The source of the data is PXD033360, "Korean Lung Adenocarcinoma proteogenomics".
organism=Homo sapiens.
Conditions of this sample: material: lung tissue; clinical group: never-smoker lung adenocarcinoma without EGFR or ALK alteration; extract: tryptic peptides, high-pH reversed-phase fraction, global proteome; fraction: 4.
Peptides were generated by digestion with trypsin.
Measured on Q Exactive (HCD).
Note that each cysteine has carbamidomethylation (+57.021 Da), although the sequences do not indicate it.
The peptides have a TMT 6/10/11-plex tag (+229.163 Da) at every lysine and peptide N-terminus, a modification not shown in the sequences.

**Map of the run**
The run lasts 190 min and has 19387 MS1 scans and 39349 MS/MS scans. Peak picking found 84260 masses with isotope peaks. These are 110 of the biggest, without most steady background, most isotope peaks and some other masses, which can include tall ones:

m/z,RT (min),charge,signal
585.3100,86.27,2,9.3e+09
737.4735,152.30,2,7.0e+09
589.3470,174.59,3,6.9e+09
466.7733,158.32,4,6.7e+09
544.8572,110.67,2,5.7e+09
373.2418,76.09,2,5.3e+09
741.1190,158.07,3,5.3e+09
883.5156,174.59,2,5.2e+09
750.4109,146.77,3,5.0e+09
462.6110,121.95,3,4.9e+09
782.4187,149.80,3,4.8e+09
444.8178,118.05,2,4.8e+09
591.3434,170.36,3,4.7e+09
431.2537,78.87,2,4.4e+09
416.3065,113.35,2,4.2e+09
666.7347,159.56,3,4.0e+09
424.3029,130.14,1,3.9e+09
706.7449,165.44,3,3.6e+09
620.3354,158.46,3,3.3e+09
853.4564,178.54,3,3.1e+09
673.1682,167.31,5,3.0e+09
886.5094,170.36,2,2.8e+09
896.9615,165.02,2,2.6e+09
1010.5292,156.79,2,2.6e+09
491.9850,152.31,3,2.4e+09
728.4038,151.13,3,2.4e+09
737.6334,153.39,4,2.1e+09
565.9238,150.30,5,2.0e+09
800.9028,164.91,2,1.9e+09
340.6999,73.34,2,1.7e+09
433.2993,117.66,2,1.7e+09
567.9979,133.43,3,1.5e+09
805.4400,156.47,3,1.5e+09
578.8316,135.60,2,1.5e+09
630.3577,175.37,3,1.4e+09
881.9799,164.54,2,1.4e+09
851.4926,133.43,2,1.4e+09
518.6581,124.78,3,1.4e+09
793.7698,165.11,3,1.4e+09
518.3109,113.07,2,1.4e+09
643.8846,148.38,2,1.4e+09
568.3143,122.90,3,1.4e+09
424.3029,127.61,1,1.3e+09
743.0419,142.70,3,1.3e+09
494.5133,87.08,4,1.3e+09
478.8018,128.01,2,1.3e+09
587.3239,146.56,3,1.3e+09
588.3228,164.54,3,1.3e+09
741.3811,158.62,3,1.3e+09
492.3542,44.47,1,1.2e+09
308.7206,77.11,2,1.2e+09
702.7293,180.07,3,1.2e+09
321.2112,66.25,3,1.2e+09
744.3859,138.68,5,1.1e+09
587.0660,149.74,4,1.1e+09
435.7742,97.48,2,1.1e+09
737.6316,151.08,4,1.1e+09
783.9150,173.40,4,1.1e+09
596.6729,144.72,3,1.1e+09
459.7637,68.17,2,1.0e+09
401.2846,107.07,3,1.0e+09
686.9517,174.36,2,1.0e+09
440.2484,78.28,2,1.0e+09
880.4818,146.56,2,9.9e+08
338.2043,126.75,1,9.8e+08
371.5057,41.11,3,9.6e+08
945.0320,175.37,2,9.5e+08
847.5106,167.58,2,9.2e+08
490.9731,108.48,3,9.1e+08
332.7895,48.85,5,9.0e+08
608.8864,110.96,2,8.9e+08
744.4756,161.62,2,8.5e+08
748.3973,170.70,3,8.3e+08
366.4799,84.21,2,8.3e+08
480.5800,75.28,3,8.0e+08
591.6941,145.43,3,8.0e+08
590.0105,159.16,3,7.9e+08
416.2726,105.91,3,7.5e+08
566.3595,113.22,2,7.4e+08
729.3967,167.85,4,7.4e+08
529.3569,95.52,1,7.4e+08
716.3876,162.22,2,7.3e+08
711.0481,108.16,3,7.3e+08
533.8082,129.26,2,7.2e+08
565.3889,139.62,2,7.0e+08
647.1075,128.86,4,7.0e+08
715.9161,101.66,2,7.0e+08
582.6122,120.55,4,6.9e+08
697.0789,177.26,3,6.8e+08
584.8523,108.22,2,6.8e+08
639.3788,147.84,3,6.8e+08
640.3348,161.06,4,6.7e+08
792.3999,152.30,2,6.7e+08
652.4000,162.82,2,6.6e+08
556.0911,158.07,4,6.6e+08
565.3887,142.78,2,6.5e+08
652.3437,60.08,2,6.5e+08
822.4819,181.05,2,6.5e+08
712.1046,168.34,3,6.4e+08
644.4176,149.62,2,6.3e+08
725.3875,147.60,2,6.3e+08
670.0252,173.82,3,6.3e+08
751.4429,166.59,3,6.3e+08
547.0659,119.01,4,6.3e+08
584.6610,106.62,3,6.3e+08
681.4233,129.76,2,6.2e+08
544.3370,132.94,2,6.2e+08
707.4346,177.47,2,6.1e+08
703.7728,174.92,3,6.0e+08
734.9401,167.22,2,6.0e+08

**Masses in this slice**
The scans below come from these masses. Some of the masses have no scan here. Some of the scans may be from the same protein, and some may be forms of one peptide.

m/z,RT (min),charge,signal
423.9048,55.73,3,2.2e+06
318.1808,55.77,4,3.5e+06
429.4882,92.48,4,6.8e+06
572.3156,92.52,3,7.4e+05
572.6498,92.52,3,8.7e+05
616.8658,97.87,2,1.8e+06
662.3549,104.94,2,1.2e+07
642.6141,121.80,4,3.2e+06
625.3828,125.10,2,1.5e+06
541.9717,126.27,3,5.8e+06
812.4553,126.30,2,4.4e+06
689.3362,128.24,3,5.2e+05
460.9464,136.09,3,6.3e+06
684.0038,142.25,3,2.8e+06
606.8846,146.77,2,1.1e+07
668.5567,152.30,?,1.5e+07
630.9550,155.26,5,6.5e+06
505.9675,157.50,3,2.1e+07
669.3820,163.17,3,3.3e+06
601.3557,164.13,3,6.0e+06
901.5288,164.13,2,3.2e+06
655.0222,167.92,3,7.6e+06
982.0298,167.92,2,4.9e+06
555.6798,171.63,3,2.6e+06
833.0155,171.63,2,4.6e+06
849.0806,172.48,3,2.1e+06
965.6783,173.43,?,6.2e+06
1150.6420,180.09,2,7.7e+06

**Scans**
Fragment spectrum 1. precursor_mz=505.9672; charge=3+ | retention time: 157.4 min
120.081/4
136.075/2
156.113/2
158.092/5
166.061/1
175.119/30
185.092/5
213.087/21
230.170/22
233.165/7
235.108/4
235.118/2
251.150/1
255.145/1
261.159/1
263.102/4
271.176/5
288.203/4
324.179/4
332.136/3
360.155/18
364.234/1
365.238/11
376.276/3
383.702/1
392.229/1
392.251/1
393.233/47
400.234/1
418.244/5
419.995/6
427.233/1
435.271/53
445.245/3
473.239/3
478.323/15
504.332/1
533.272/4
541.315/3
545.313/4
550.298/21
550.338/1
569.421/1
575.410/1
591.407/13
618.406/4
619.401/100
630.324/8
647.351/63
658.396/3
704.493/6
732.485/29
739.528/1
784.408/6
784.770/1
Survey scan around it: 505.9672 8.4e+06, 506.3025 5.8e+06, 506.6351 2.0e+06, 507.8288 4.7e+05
Rank 1: YLLLHPDFLR (near certain)
Peak assignments: 619.401 = b3 | 647.351 = y5 | 435.271 = y3 | 393.233 = b1 | 175.119 = y1 | 732.485 = b4 | 230.170 = cleaved tag | 213.087 = int. PD | 550.298 = y4 | 360.155 = int. PDF | 478.323 = a2 | 591.407 = a3 | 365.238 = a1 | 630.324 = y5-NH3 | 233.165 = int. FL-CO | 784.408 = y6 | 704.493 = a4 | 271.176 = y2-NH3 | 185.092 = int. PD-CO | 418.244 = y3-NH3 | 158.092 = y1-NH3 | 324.179 = y5++ | 288.203 = y2 | 120.081 = imm(F) | 533.272 = y4-NH3 | 263.102 = int. DF | 235.108 = int. DF-CO | 541.315 = b7++ | 473.239 = int. PDFL | 136.075 = imm(Y) | 235.118 = int. HP | 383.702 = y6-H2O++ | 251.150 = int. LH | 261.159 = int. FL | 364.234 = int. LLH

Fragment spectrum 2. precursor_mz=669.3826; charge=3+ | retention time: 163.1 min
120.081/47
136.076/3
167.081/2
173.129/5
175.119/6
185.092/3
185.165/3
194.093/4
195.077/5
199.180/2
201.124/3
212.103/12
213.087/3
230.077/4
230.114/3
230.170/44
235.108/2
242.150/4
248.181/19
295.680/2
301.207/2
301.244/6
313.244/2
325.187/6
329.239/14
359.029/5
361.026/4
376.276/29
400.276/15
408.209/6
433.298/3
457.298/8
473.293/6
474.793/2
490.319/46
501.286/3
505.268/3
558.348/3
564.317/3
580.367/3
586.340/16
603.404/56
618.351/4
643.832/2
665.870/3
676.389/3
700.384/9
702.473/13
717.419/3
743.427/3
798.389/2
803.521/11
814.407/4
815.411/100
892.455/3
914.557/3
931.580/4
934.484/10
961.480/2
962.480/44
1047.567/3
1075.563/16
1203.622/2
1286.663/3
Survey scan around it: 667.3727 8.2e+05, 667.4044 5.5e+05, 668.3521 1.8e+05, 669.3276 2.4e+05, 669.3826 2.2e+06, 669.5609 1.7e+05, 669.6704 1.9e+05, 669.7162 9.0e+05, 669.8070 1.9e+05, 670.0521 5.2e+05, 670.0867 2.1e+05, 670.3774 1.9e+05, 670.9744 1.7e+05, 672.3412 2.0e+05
Rank 1: VAGENDFLQTVINK (near certain)
Peak assignments: 815.411 = b6 | 603.404 = y3 | 120.081 = imm(F) | 490.319 = y2 | 962.480 = b7 | 230.170 = cleaved tag | 376.276 = y1 | 1075.563 = b8 | 586.340 = b4 | 400.276 = b2 | 329.239 = b1 | 702.473 = y4 | 212.103 = int. QT-H2O | 803.521 = y5 | 934.484 = a7 | 700.384 = b5 | 457.298 = b3 | 473.293 = y2-NH3 | 301.244 = a1 | 173.129 = int. TV-CO | 931.580 = y6 | 242.150 = int. LQ | 230.077 = int. ND | 914.557 = y6-NH3 | 230.114 = int. QT | 201.124 = int. TV | 558.348 = a4 | 1286.663 = b10-H2O | 1047.567 = a8 | 1203.622 = b9 | 798.389 = b6-NH3

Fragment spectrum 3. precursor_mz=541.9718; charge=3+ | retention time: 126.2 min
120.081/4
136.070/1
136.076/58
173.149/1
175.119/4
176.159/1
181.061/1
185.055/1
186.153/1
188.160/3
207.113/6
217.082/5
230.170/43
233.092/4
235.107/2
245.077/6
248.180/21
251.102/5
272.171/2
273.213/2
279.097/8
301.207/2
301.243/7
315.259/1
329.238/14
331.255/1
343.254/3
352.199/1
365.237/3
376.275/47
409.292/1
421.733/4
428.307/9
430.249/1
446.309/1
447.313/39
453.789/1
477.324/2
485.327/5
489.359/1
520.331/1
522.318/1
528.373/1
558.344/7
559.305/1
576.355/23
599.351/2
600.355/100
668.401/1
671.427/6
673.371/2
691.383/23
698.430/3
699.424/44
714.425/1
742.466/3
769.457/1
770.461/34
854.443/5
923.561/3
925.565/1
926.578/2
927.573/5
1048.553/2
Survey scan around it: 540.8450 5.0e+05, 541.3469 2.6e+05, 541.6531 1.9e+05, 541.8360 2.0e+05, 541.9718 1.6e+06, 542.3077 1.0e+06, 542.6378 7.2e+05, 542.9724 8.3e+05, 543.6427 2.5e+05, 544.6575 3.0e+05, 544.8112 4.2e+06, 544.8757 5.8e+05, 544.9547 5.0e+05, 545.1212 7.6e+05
Rank 1: VVGDVAYDEAK (near certain)
Peak assignments: 600.355 = b4 | 136.076 = imm(Y) | 376.275 = y1 | 699.424 = b5 | 230.170 = cleaved tag | 447.313 = y2 | 770.461 = b6 | 576.355 = y3 | 691.383 = y4 | 329.238 = b1 | 428.307 = b2 | 279.097 = int. YD | 558.344 = y3-H2O | 301.243 = a1 | 207.113 = int. AY-CO | 671.427 = a5 | 245.077 = int. DE | 485.327 = b3 | 854.443 = y5 | 217.082 = int. DE-CO | 251.102 = int. YD-CO | 742.466 = a6 | 235.107 = int. AY | 673.371 = y4-H2O | 1048.553 = b8

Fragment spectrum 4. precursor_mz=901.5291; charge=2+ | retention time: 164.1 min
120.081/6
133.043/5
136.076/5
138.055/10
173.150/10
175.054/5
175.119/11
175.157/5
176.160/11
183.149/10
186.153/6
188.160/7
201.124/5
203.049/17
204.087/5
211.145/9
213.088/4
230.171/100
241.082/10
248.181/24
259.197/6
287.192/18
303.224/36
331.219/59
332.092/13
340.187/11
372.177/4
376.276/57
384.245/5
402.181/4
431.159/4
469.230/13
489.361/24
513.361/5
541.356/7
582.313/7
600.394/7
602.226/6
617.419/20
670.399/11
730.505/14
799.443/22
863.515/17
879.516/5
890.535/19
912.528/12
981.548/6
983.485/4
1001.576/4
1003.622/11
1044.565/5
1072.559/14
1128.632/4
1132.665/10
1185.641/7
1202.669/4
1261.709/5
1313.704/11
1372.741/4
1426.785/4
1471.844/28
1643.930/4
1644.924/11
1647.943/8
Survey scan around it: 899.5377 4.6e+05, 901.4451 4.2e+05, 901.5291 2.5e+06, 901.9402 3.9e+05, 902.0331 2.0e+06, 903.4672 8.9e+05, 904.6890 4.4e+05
Rank 1: TPLEELCLQIK (near certain)
Peak assignments: 230.171 = cleaved tag | 331.219 = b1 | 376.276 = y1 | 303.224 = a1 | 1471.844 = y10 | 489.361 = y2 | 799.443 = b5 | 617.419 = y3 | 890.535 = y5 | 730.505 = y4 | 1072.559 = b7 | 469.230 = int. PLEE | 912.528 = b6 | 1003.622 = y6 | 670.399 = b4 | 340.187 = int. PLE | 1313.704 = b9 | 183.149 = int. PL-CO | 1132.665 = y7 | 211.145 = int. PL | 1185.641 = b8 | 582.313 = int. PLEEL | 600.394 = y3-NH3 | 541.356 = b3 | 1261.709 = y8 | 513.361 = a3 | 1044.565 = a7 | 133.043 = imm(C(cam)) | 402.181 = int. CLQ | 1426.785 = b10 | 372.177 = int. LEE

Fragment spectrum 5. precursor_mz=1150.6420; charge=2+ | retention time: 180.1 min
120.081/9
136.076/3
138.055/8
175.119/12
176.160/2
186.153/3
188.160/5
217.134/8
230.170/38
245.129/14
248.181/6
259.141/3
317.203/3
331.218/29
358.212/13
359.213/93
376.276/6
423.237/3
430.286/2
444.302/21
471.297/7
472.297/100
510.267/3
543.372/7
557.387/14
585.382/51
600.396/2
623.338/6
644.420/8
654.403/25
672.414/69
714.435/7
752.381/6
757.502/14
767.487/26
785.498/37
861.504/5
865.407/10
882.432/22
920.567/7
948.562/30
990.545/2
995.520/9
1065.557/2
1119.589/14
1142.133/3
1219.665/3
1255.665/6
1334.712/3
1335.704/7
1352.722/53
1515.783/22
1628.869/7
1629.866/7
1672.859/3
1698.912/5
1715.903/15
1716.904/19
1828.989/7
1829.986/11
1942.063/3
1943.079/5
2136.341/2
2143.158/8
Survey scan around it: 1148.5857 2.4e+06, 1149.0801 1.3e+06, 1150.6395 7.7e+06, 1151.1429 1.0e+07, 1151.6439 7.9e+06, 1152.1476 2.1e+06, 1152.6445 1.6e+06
Rank 1: ELISLYPFLLPTSSSFTR (near certain)
Peak assignments: 472.297 = b2 | 359.213 = b1 | 672.414 = b4 | 1352.722 = y12 | 585.382 = b3 | 230.170 = cleaved tag | 785.498 = b5 | 948.562 = b6 | 331.218 = a1 | 767.487 = b5-H2O | 654.403 = b4-H2O | 882.432 = y8 | 1515.783 = y13 | 444.302 = a2 | 1716.904 = y15 iso1 | 1715.903 = y15 | 557.387 = a3 | 245.129 = int. PF | 757.502 = a5 | 358.212 = int. PFL | 175.119 = y1 | 1829.986 = y16 iso1 | 865.407 = y8-NH3 | 995.520 = y9 | 120.081 = imm(F) | 644.420 = a4 | 217.134 = int. PF-CO | 1629.866 = y14 iso1 | 1335.704 = y12-NH3 | 920.567 = a6 | 1828.989 = y16 | 471.297 = int. PFLL | 1628.869 = y14 | 1255.665 = y11 | 1943.079 = y17 iso1 | 510.267 = y4 | 136.076 = imm(Y) | 1334.712 = y12-H2O | 1142.133 = prec-NH3++ | 1942.063 = y17 | 259.141 = y2-NH3 | 423.237 = y3

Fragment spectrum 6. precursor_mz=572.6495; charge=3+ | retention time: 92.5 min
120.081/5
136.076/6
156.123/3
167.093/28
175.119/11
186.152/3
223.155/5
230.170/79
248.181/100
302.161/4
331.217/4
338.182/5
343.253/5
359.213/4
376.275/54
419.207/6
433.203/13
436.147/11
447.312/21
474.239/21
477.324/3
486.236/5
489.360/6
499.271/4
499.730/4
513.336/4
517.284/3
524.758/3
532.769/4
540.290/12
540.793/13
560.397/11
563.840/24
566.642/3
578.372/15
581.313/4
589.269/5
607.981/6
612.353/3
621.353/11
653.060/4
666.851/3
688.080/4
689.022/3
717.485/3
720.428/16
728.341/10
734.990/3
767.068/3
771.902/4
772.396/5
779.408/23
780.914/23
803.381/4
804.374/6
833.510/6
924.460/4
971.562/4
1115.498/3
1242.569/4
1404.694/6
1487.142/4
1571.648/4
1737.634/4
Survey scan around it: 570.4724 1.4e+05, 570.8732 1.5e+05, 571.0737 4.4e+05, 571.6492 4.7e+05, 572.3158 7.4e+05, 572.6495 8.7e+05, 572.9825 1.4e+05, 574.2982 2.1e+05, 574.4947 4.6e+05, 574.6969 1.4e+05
Rank 1: EDDRHLCLAK picked at isotope +1 (near certain)
Peak assignments: 230.170 = cleaved tag | 376.275 = y1 | 563.840 = y7++ | 447.312 = y2 | 474.239 = b2 | 720.428 = y4 | 433.203 = b5-NH3++ | 560.397 = y3 | 621.353 = y8++ | 728.341 = b4-NH3 | 833.510 = y5 | 589.269 = b3 | 359.213 = b1 | 331.217 = a1 | 566.642 = prec-NH3+++ | 612.353 = y8-H2O++

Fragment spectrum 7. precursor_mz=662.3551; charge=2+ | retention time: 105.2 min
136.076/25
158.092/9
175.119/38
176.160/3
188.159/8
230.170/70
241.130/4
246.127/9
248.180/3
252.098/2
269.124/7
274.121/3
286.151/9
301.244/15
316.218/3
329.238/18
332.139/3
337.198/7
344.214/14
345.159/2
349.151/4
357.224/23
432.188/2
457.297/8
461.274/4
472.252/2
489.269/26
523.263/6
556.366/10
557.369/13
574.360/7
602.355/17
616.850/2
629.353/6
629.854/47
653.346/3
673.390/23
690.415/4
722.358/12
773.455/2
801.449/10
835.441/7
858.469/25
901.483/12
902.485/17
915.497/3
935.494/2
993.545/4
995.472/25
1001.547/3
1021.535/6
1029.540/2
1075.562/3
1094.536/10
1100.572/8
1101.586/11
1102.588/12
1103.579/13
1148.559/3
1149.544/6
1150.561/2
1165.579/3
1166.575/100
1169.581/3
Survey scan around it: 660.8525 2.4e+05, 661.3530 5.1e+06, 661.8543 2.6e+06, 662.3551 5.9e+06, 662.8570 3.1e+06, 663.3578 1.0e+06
Rank 1: VCIAQGYQR (near certain)
Peak assignments: 230.170 = cleaved tag | 175.119 = y1 | 489.269 = b2 | 858.469 = b6 | 995.472 = y8 | 136.076 = imm(Y) | 673.390 = b4 | 329.238 = b1 | 602.355 = b3 | 301.244 = a1 | 722.358 = y6 | 801.449 = b5 | 286.151 = y2-NH3 | 158.092 = y1-NH3 | 835.441 = y7 | 574.360 = a3 | 1021.535 = b7 | 523.263 = y4 | 349.151 = int. QGY | 461.274 = a2 | 993.545 = a7 | 653.346 = prec-H2O++ | 345.159 = int. CIA | 773.455 = a5

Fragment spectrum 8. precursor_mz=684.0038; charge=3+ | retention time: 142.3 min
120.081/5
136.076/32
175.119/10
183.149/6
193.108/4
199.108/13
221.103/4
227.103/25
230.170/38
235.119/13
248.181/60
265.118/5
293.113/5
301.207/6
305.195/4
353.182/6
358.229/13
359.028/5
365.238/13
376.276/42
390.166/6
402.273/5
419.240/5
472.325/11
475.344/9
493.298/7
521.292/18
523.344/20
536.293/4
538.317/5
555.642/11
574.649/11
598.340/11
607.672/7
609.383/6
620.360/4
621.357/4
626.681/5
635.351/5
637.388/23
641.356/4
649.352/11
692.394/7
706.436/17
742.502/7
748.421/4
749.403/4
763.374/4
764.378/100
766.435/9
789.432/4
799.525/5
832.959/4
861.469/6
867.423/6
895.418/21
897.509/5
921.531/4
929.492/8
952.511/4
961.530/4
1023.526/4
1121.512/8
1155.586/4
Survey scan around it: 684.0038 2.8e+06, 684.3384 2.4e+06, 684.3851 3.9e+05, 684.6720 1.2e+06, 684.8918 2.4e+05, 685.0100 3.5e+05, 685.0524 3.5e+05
Rank 1: AGYQDMPEYENFK (near certain)
Peak assignments: 764.378 = b5 | 376.276 = y1 | 230.170 = cleaved tag | 136.076 = imm(Y) | 227.103 = int. PE | 637.388 = y3 | 895.418 = b6 | 523.344 = y2 | 521.292 = b3 | 199.108 = int. PE-CO | 358.229 = b2 | 649.352 = b4 | 766.435 = y4 | 929.492 = y5 | 1121.512 = b8 | 493.298 = a3 | 301.207 = b1 | 867.423 = a6 | 390.166 = int. PEY | 265.118 = int. EY-CO | 293.113 = int. EY | 120.081 = imm(F) | 1155.586 = y7 | 748.421 = y4-H2O | 621.357 = a4 | 620.360 = y3-NH3 | 749.403 = y4-NH3

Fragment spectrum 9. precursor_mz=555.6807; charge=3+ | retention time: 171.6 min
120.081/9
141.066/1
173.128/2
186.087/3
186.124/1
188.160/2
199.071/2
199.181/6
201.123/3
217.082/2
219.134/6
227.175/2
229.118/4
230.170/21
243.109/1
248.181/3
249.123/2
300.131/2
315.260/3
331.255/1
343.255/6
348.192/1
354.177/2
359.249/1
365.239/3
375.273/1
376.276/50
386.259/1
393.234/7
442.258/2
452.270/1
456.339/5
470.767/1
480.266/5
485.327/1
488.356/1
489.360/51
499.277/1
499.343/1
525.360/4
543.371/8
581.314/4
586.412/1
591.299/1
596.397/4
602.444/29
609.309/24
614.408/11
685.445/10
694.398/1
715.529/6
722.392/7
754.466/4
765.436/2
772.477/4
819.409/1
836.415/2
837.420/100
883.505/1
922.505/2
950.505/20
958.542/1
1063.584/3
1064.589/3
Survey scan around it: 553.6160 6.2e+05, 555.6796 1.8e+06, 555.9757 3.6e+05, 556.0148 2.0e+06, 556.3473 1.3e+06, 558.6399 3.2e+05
Rank 1: YSEIDIILLK (near certain)
Peak assignments: 837.420 = b5 | 489.360 = y2 | 376.276 = y1 | 602.444 = y3 | 609.309 = b3 | 230.170 = cleaved tag | 950.505 = b6 | 722.392 = b4 | 393.234 = b1 | 199.181 = int. II-CO | 715.529 = y4 | 480.266 = b2 | 229.118 = int. ID | 581.314 = a3 | 201.123 = int. ID-CO | 365.239 = a1 | 1064.589 = b7 iso1 | 1063.584 = b7 | 922.505 = a6 | 227.175 = int. II | 199.071 = int. SE-H2O | 217.082 = int. SE | 359.249 = y1-NH3 | 694.398 = a4 | 819.409 = b5-H2O | 452.270 = a2 | 591.299 = b3-H2O

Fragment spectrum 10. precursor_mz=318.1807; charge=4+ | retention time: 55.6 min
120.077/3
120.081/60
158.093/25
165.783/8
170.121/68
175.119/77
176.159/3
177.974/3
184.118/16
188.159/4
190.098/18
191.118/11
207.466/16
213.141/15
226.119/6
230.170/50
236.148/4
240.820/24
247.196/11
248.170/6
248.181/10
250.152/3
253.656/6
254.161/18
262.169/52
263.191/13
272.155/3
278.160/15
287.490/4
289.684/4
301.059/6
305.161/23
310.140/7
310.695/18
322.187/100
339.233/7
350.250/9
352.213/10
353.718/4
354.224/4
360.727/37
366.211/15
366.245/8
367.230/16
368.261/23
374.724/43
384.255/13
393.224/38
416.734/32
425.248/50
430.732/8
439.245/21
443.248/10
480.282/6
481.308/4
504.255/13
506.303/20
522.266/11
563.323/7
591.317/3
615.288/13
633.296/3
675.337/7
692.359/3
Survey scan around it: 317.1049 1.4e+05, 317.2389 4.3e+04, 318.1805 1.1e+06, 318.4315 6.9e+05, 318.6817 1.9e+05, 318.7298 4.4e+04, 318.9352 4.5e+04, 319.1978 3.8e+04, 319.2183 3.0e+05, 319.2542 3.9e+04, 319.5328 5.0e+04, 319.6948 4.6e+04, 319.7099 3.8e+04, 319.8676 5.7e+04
Rank 1: HRPQEAFR (near certain)
Peak assignments: 322.187 = y2 | 175.119 = y1 | 120.081 = imm(F) | 262.169 = b2++ | 230.170 = cleaved tag | 374.724 = b4++ | 393.224 = y3 | 158.093 = y1-NH3 | 305.161 = y2-NH3 | 439.245 = b5++ | 506.303 = b2-NH3 | 254.161 = int. RP | 310.695 = b3++ | 367.230 = b1 | 207.466 = b3+++ | 184.118 = b1++ | 366.211 = b4-NH3++ | 504.255 = y4-H2O | 522.266 = y4 | 430.732 = b5-NH3++ | 339.233 = a1 | 226.119 = int. PQ | 253.656 = b2-NH3++ | 250.152 = b4+++ | 633.296 = y5-NH3

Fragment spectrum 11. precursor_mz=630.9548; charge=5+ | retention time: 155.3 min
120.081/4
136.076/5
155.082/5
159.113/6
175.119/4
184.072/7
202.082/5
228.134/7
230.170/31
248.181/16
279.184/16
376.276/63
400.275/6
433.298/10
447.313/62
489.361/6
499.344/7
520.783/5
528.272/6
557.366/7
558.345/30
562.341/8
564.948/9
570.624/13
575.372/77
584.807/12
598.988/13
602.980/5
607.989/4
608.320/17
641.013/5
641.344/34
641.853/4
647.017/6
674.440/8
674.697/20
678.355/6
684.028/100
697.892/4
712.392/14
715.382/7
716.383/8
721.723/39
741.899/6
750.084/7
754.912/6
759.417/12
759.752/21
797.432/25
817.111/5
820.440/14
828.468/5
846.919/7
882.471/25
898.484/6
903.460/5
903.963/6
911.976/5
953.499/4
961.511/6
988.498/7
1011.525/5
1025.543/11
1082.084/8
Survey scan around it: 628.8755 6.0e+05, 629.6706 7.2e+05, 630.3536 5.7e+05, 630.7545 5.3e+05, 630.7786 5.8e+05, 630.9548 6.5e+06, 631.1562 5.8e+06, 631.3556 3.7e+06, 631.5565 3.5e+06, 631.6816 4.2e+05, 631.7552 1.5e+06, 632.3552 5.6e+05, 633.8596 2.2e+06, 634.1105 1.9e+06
Rank 1: AVVHMDERREEQIVQLLNSVQAK (near certain)
Peak assignments: 684.028 = b15+++ | 575.372 = y3 | 376.276 = y1 | 447.313 = y2 | 721.723 = b16+++ | 641.344 = b14+++ | 230.170 = cleaved tag | 558.345 = y3-NH3 | 882.471 = b6 | 797.432 = b18+++ | 759.752 = b17+++ iso1 | 608.320 = b13+++ | 570.624 = b12+++ | 759.417 = b17+++ | 1025.543 = b15++ | 1082.084 = b16++ | 674.440 = y4 | 228.134 = int. VQ | 184.072 = int. NS-H2O | 499.344 = b3 | 846.919 = b12-NH3++ | 961.511 = b14++ | 903.963 = b13-NH3++ iso1 | 400.275 = b2 | 202.082 = int. NS | 911.976 = b13++ | 903.460 = b13-NH3++
Probably co-isolated: EIADGLCLEVEGK (3+), giving 433.298 = y2 | 562.341 = y3 | 715.382 = b5 | 828.468 = b6 | 988.498 = b7

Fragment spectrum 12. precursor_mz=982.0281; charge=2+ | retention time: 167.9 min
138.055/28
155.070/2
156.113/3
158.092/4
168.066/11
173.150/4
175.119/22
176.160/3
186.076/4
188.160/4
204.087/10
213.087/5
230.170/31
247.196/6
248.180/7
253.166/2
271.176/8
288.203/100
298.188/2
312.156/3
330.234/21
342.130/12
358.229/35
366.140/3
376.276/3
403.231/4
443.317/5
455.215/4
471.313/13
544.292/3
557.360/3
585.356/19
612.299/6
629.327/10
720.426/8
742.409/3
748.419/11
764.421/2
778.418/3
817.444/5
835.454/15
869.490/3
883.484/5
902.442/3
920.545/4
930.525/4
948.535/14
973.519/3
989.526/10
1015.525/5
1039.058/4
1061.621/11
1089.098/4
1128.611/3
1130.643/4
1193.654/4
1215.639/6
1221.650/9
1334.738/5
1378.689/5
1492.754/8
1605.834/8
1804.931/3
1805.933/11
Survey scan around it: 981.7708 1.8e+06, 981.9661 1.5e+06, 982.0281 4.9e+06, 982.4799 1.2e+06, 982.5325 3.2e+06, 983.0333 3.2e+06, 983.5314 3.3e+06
Rank 1: QLNYSLLCLPEDIR (near certain)
Peak assignments: 288.203 = y2 | 358.229 = b1 | 230.170 = cleaved tag | 175.119 = y1 | 330.234 = a1 | 585.356 = b3 | 835.454 = b5 | 948.535 = b6 | 471.313 = b2 | 342.130 = int. PED | 1061.621 = b7 | 748.419 = b4 | 629.327 = y5 | 1221.650 = b8 | 1492.754 = y12 | 1605.834 = y13 | 720.426 = a4 | 271.176 = y2-NH3 | 612.299 = y5-NH3 | 1215.639 = y10 | 1015.525 = y8 | 443.317 = a2 | 817.444 = b5-H2O | 1334.738 = b9 | 403.231 = y3 | 930.525 = b6-H2O | 455.215 = int. LPED | 1193.654 = a8 | 920.545 = a6 | 158.092 = y1-NH3 | 973.519 = prec-NH3++ | 902.442 = y7 | 557.360 = a3 | 742.409 = y6 | 1128.611 = y9

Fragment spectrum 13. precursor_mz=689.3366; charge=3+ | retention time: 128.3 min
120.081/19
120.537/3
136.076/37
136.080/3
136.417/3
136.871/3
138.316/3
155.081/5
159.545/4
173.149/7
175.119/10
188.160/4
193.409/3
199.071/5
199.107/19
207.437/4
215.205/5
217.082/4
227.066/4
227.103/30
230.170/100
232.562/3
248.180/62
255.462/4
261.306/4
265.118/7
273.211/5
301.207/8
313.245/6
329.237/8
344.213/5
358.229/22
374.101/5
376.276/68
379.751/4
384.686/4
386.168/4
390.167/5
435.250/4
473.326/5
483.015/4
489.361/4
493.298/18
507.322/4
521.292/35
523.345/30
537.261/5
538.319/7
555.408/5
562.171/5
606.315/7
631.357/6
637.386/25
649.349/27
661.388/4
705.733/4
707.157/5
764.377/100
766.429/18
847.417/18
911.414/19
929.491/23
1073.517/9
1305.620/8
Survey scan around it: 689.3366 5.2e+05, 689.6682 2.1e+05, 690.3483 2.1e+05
Compared with scan 8, this peptide measures about 16.00 Da heavier. Shared peaks include that scan's b3, b4, b5, y1, y2, y3, y4 and y5. Moved by the same mass: scan 8's b6 to 911.414.
Rank 1: AGYQDM[Oxidation]PEYENFK (near certain)
Peak assignments: 764.377 = b5 | 230.170 = cleaved tag | 376.276 = y1 | 136.076 = imm(Y) | 521.292 = b3 | 227.103 = int. PE | 523.345 = y2 | 649.349 = b4 | 637.386 = y3 | 929.491 = y5 | 358.229 = b2 | 911.414 = b6 | 199.107 = int. PE-CO | 120.081 = imm(F) | 847.417 = b6-CH4SO | 493.298 = a3 | 766.429 = y4 | 301.207 = b1 | 390.167 = int. PEY | 273.211 = a1

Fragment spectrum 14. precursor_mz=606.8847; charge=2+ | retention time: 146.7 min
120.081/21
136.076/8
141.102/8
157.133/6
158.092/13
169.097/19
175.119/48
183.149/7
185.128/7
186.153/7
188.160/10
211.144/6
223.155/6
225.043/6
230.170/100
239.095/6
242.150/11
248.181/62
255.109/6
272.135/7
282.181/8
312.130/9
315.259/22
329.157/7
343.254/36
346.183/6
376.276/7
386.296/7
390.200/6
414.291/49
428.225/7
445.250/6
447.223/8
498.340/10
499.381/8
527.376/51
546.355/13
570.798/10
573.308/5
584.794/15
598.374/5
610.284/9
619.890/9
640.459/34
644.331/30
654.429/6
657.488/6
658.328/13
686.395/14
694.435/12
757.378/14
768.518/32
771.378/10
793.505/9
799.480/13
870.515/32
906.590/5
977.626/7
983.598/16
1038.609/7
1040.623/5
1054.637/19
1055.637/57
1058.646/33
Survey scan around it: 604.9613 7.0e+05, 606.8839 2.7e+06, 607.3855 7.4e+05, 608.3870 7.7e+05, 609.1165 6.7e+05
Rank 1: LAILQVGNR (near certain)
Peak assignments: 230.170 = cleaved tag | 527.376 = b3 | 414.291 = b2 | 175.119 = y1 | 343.254 = b1 | 640.459 = b4 | 870.515 = y8 | 768.518 = b5 | 315.259 = a1 | 686.395 = y6 | 158.092 = y1-NH3 | 799.480 = y7 | 499.381 = a3 | 272.135 = y2-NH3 | 386.296 = a2 | 428.225 = y4-NH3 | 329.157 = y3-NH3 | 346.183 = y3 | 445.250 = y4 | 906.590 = b7-H2O | 598.374 = prec-NH3++ | 573.308 = y5

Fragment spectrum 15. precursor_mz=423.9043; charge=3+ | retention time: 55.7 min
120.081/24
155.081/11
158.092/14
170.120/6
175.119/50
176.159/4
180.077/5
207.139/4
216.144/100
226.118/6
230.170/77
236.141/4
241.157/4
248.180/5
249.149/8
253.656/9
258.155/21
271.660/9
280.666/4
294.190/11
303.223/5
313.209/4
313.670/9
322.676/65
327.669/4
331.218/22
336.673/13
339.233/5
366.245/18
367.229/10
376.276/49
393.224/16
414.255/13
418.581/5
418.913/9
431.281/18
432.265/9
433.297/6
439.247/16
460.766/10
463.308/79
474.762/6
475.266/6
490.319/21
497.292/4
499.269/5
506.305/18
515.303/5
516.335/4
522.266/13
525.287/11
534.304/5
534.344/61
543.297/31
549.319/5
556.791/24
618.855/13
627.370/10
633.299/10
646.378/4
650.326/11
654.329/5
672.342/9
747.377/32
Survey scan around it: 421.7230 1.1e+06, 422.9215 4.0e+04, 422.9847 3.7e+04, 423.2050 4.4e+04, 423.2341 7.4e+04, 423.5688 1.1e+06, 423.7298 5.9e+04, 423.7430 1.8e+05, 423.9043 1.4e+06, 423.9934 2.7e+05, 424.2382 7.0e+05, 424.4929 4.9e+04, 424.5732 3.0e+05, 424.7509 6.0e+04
The same neutral mass as scan 10, at another charge and at about the same time. Recurring here: scan 10's b1, b5++, y1, y3 and y4.
Rank 1: HRPQEAFR (near certain)
Peak assignments: 230.170 = cleaved tag | 175.119 = y1 | 747.377 = y6 | 120.081 = imm(F) | 506.305 = b2-NH3 | 393.224 = y3 | 439.247 = b5++ | 158.092 = y1-NH3 | 522.266 = y4 | 650.326 = y5 | 633.299 = y5-NH3 | 367.229 = b1 | 253.656 = b2-NH3++ | 475.266 = b6++ iso1 | 474.762 = b6++ | 339.233 = a1

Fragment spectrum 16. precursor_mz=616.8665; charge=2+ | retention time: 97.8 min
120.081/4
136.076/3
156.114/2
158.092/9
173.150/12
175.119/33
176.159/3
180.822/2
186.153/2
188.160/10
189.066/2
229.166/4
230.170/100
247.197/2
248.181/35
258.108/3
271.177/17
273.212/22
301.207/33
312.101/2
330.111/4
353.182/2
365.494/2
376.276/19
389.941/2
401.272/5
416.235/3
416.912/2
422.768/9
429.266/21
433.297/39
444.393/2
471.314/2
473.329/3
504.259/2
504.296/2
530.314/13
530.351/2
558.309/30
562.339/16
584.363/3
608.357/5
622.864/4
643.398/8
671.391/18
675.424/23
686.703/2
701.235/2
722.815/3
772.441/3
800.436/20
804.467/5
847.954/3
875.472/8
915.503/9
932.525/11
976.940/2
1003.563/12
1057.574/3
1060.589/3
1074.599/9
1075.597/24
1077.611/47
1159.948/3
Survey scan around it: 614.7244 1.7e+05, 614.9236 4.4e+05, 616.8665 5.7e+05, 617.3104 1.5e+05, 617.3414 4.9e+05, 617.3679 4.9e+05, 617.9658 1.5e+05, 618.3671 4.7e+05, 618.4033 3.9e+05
Rank 1: AQELEGK (near certain)
Peak assignments: 230.170 = cleaved tag | 433.297 = y2 | 301.207 = b1 | 558.309 = b3 | 675.424 = y4 | 273.212 = a1 | 429.266 = b2 | 800.436 = b5 | 376.276 = y1 | 671.391 = b4 | 562.339 = y3 | 530.314 = a3 | 932.525 = y6 | 915.503 = y6-NH3 | 643.398 = a4 | 804.467 = y5 | 608.357 = prec-NH3++ | 401.272 = a2 | 772.441 = a5 | 258.108 = int. QE

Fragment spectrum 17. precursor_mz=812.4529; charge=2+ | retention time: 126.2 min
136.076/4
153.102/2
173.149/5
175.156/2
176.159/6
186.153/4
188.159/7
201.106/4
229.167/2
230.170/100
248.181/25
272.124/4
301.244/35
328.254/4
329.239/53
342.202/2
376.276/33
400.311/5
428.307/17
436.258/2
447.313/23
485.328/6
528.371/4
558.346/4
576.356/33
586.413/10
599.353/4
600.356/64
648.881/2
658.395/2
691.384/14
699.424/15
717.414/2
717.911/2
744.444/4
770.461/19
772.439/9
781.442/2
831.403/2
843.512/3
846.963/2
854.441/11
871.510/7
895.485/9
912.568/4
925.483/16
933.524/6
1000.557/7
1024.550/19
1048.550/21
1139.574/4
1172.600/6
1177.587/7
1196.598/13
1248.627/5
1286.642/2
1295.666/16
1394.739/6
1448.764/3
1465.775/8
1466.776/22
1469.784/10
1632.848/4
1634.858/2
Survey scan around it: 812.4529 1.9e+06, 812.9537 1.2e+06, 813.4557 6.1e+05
Same neutral mass as scan 3, at another charge and at about the same time. Recurring here: scan 3's b5, b6, b8, y1, y2, y3, y4 and y5.
Rank 1: VVGDVAYDEAK (near certain)
Peak assignments: 230.170 = cleaved tag | 600.356 = b4 | 329.239 = b1 | 301.244 = a1 | 376.276 = y1 | 576.356 = y3 | 447.313 = y2 | 1048.550 = b8 | 1024.550 = y7 | 770.461 = b6 | 428.307 = b2 | 1295.666 = y10 | 925.483 = y6 | 699.424 = b5 | 691.384 = y4 | 1196.598 = y9 | 854.441 = y5 | 1177.587 = b9 | 485.328 = b3 | 933.524 = b7 | 400.311 = a2 | 1248.627 = b10 | 272.124 = int. VGD | 1139.574 = y8 | 558.346 = y3-H2O | 136.076 = imm(Y)

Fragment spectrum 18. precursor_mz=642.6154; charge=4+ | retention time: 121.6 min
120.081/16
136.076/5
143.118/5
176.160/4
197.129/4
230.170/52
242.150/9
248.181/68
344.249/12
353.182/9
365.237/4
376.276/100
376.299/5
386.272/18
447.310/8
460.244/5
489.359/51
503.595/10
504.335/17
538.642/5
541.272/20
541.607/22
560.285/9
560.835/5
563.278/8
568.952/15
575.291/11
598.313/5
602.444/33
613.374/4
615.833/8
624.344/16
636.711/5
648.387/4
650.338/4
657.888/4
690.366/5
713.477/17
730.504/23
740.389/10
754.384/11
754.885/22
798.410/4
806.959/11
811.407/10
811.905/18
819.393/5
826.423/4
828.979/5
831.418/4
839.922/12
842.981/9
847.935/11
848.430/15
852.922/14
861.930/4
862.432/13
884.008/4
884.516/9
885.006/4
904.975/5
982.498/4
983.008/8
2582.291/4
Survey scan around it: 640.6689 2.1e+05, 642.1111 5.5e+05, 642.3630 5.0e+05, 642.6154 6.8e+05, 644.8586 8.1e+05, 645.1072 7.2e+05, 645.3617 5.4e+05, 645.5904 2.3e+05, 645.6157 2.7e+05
Rank 1: RPPGRPGGGGEMENTLQLIK picked at isotope +2 (near certain)
Peak assignments: 376.276 = y1 | 230.170 = cleaved tag | 489.359 = y2 | 602.444 = y3 | 730.504 = y4 | 541.607 = b14+++ iso1 | 754.885 = b13++ iso1 | 541.272 = b14+++ | 811.905 = b14++ iso1 | 386.272 = b1 | 713.477 = y4-NH3 | 624.344 = b11++ | 852.922 = b15-H2O++ | 862.432 = b15++ iso1 | 754.384 = b13++ | 811.407 = b14++ | 983.008 = b17++ iso1 | 615.833 = b11-NH3++ | 460.244 = b12+++ | 982.498 = b17++ | 861.930 = b15++

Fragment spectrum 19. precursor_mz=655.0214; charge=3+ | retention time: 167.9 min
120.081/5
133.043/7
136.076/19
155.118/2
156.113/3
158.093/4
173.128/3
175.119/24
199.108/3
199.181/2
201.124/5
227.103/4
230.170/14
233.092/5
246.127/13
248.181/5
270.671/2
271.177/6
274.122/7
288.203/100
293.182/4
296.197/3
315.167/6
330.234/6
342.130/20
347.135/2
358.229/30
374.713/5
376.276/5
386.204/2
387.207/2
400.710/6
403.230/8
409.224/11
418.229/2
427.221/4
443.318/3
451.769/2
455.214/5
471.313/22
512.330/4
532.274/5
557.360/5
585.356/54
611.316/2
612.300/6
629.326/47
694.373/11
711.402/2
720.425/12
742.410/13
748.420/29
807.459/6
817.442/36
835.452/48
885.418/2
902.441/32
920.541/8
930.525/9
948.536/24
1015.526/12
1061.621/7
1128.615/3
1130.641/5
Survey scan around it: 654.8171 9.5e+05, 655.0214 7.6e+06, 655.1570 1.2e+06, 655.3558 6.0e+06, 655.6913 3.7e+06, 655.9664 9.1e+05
The same neutral mass as scan 12, at another charge and at about the same time. The peaks in common include that scan's y1, y2, y3, y5, y6, y7, y8 and y9.
Rank 1: QLNYSLLCLPEDIR (near certain)
Peak assignments: 288.203 = y2 | 585.356 = b3 | 835.452 = b5 | 629.326 = y5 | 817.442 = b5-H2O | 902.441 = y7 | 358.229 = b1 | 748.420 = b4 | 948.536 = b6 | 175.119 = y1 | 471.313 = b2 | 342.130 = int. PED | 136.076 = imm(Y) | 230.170 = cleaved tag | 742.410 = y6 | 246.127 = int. LC-CO | 1015.526 = y8 | 720.425 = a4 | 930.525 = b6-H2O | 403.230 = y3 | 920.541 = a6 | 133.043 = imm(C(cam)) | 274.122 = int. LC | 1061.621 = b7 | 330.234 = a1 | 807.459 = a5 | 612.300 = y5-NH3 | 271.177 = y2-NH3 | 315.167 = y5++ | 455.214 = int. LPED | 557.360 = a3 | 201.124 = int. SL | 532.274 = y4 | 227.103 = int. PE | 158.093 = y1-NH3 | 1128.615 = y9 | 443.318 = a2 | 199.108 = int. PE-CO | 173.128 = int. SL-CO | 885.418 = y7-NH3 | 611.316 = y5-H2O | 387.207 = int. LLC | 386.204 = y3-NH3

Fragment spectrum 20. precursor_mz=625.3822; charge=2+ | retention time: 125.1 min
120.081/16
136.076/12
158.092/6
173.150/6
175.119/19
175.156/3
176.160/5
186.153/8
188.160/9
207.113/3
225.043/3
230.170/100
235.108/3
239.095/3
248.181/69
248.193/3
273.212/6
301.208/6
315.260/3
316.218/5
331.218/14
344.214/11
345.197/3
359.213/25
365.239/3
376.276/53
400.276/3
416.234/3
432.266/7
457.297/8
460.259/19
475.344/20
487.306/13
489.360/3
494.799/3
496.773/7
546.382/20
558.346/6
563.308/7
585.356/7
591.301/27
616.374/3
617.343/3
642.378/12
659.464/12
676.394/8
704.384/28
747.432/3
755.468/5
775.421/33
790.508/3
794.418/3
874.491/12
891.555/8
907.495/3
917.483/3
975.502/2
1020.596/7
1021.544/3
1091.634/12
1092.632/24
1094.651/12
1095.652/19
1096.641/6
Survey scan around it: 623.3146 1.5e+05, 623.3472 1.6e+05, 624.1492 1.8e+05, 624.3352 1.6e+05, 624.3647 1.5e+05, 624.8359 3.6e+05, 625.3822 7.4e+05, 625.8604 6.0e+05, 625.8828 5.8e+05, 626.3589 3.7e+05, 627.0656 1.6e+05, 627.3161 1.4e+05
Rank 1: ETMLAVK (near certain)
Peak assignments: 230.170 = cleaved tag | 376.276 = y1 | 775.421 = b5 | 704.384 = b4 | 591.301 = b3 | 359.213 = b1 | 475.344 = y2 | 546.382 = y3 | 460.259 = b2 | 331.218 = a1 | 874.491 = b6 | 659.464 = y4 | 891.555 = y6 | 676.394 = a4 | 563.308 = a3 | 432.266 = a2 | 790.508 = y5 | 616.374 = prec-H2O++ | 747.432 = a5

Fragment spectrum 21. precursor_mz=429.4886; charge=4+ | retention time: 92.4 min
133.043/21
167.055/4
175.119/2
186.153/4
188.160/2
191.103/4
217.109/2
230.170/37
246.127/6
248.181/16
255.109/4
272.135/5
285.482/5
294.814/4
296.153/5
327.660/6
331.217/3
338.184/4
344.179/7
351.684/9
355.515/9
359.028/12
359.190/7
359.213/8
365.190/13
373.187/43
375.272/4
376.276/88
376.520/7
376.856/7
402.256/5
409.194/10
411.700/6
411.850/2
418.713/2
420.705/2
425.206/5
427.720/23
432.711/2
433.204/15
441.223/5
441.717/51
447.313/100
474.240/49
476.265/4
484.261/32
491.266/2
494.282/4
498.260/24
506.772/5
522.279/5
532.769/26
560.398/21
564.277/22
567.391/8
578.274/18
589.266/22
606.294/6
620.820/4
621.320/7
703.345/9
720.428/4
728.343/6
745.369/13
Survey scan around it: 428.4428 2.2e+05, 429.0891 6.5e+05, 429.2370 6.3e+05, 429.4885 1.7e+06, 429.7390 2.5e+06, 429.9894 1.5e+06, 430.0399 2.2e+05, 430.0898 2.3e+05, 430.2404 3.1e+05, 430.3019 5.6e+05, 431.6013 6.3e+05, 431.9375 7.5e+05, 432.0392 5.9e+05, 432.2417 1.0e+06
Rank 1: EDDRHLCLAK (near certain)
Peak assignments: 447.313 = y2 | 376.276 = y1 | 441.717 = b5++ | 474.240 = b2 | 373.187 = b4++ | 230.170 = cleaved tag | 498.260 = b6++ | 589.266 = b3 | 133.043 = imm(C(cam)) | 560.398 = y3 | 578.274 = b7++ | 433.204 = b5-NH3++ | 745.369 = b4 | 409.194 = int. DRH | 359.213 = b1 | 728.343 = b4-NH3 | 522.279 = int. DRHL | 272.135 = int. DR | 720.428 = y4 | 294.814 = b5+++ | 331.217 = a1 | 432.711 = b5-H2O++

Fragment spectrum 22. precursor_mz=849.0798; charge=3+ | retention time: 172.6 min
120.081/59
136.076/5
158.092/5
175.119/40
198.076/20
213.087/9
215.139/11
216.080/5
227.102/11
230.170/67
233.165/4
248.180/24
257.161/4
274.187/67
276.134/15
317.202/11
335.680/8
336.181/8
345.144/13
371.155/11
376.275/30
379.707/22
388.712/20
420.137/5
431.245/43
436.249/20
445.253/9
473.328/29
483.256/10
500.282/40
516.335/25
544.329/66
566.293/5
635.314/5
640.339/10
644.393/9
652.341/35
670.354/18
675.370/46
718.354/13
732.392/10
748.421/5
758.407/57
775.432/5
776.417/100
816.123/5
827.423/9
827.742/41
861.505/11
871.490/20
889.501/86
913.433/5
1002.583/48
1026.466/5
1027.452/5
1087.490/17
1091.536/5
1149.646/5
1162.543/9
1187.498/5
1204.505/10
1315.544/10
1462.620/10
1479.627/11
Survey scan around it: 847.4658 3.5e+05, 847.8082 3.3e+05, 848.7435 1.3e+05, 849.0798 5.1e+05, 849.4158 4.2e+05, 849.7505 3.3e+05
Rank 1: SNIMTLLFQCM[Oxidation]QDSMPEVR (very likely)
Peak assignments: 776.417 = b5 | 889.501 = b6 | 230.170 = cleaved tag | 274.187 = y2 | 544.329 = b3 | 120.081 = imm(F) | 758.407 = b5-H2O | 1002.583 = b7 | 675.370 = b4 | 431.245 = b2 | 827.742 = prec-CH4SO+++ | 500.282 = y4 | 175.119 = y1 | 516.335 = a3 | 871.490 = b6-H2O | 276.134 = int. FQ | 718.354 = y6 | 861.505 = a6 | 317.202 = b1 | 1479.627 = y12-CH4SO | 215.139 = int. TL | 227.102 = int. PE | 483.256 = y4-NH3 | 1204.505 = y10-CH4SO | 748.421 = a5 | 158.092 = y1-NH3 | 1149.646 = b8 | 257.161 = y2-NH3

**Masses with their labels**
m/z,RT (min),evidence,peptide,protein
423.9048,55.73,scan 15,HRPQEAFR,ST6GALNAC1
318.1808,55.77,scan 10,HRPQEAFR,ST6GALNAC1
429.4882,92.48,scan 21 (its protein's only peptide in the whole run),EDDRHLCLAK,OLFML3 (rests on one peptide)
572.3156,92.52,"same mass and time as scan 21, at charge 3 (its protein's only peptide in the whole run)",EDDRHLCLAK,OLFML3 (rests on one peptide)
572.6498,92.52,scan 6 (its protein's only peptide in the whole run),EDDRHLCLAK picked at isotope +1,OLFML3 (rests on one peptide)
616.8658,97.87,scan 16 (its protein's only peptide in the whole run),AQELEGK,APOL2 (rests on one peptide)
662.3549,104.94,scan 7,VCIAQGYQR,SPOCK2
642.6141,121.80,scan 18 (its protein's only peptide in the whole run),RPPGRPGGGGEMENTLQLIK picked at isotope +2,OLFML3 (rests on one peptide)
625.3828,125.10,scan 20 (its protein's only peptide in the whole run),ETMLAVK,CPA3 (or a close relative) (rests on one peptide)
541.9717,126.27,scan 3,VVGDVAYDEAK,MTHFD1
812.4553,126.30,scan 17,VVGDVAYDEAK,MTHFD1
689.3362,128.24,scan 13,AGYQDM[Oxidation]PEYENFK,SEC23B
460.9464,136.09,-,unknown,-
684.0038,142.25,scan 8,AGYQDMPEYENFK,SEC23B
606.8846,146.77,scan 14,LAILQVGNR,MTHFD1
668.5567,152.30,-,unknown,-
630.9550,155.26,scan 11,AVVHMDERREEQIVQLLNSVQAK,DHX36
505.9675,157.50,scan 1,YLLLHPDFLR,ST6GALNAC1
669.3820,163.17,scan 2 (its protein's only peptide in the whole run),VAGENDFLQTVINK,DOCK1 (rests on one peptide)
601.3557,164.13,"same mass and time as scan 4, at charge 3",TPLEELCLQIK,DHX36
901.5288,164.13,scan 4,TPLEELCLQIK,DHX36
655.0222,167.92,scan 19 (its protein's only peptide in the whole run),QLNYSLLCLPEDIR,ALOX15B (rests on one peptide)
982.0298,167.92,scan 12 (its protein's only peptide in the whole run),QLNYSLLCLPEDIR,ALOX15B (rests on one peptide)
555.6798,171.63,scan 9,YSEIDIILLK,TNPO2
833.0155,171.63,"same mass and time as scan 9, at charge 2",YSEIDIILLK,TNPO2
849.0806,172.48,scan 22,SNIMTLLFQCM[Oxidation]QDSMPEVR,TNPO2
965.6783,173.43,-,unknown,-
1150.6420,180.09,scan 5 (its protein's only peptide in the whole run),ELISLYPFLLPTSSSFTR,TGFBRAP1 (rests on one peptide)

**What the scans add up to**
- Scans 1, 10 and 15: 2 peptides of Alpha-N-acetylgalactosaminide alpha-2,6-sialyltransferase 1 (ST6GALNAC1, Q9NSC7). These scans cover residues 473-480 and 488-497 of its 600 residues.
- Scans 3, 14 and 17: 2 peptides of C-1-tetrahydrofolate synthase, cytoplasmic (MTHFD1, P11586). These scans cover residues 38-46 and 252-262 of its 935 residues.
- Scans 4 and 11: 2 peptides of ATP-dependent DNA/RNA helicase DHX36 (DHX36, Q9H2U1). These scans cover residues 83-105 and 634-644 of its 1008 residues.
- Scans 6, 18 and 21: 2 peptides of Olfactomedin-like protein 3 (OLFML3, Q9NRN5). These scans cover residues 224-243 and 291-300 of its 406 residues.
- Scans 9 and 22: 2 peptides of Transportin-2 (TNPO2, O14787). These scans cover residues 308-317 and 663-681 of its 897 residues.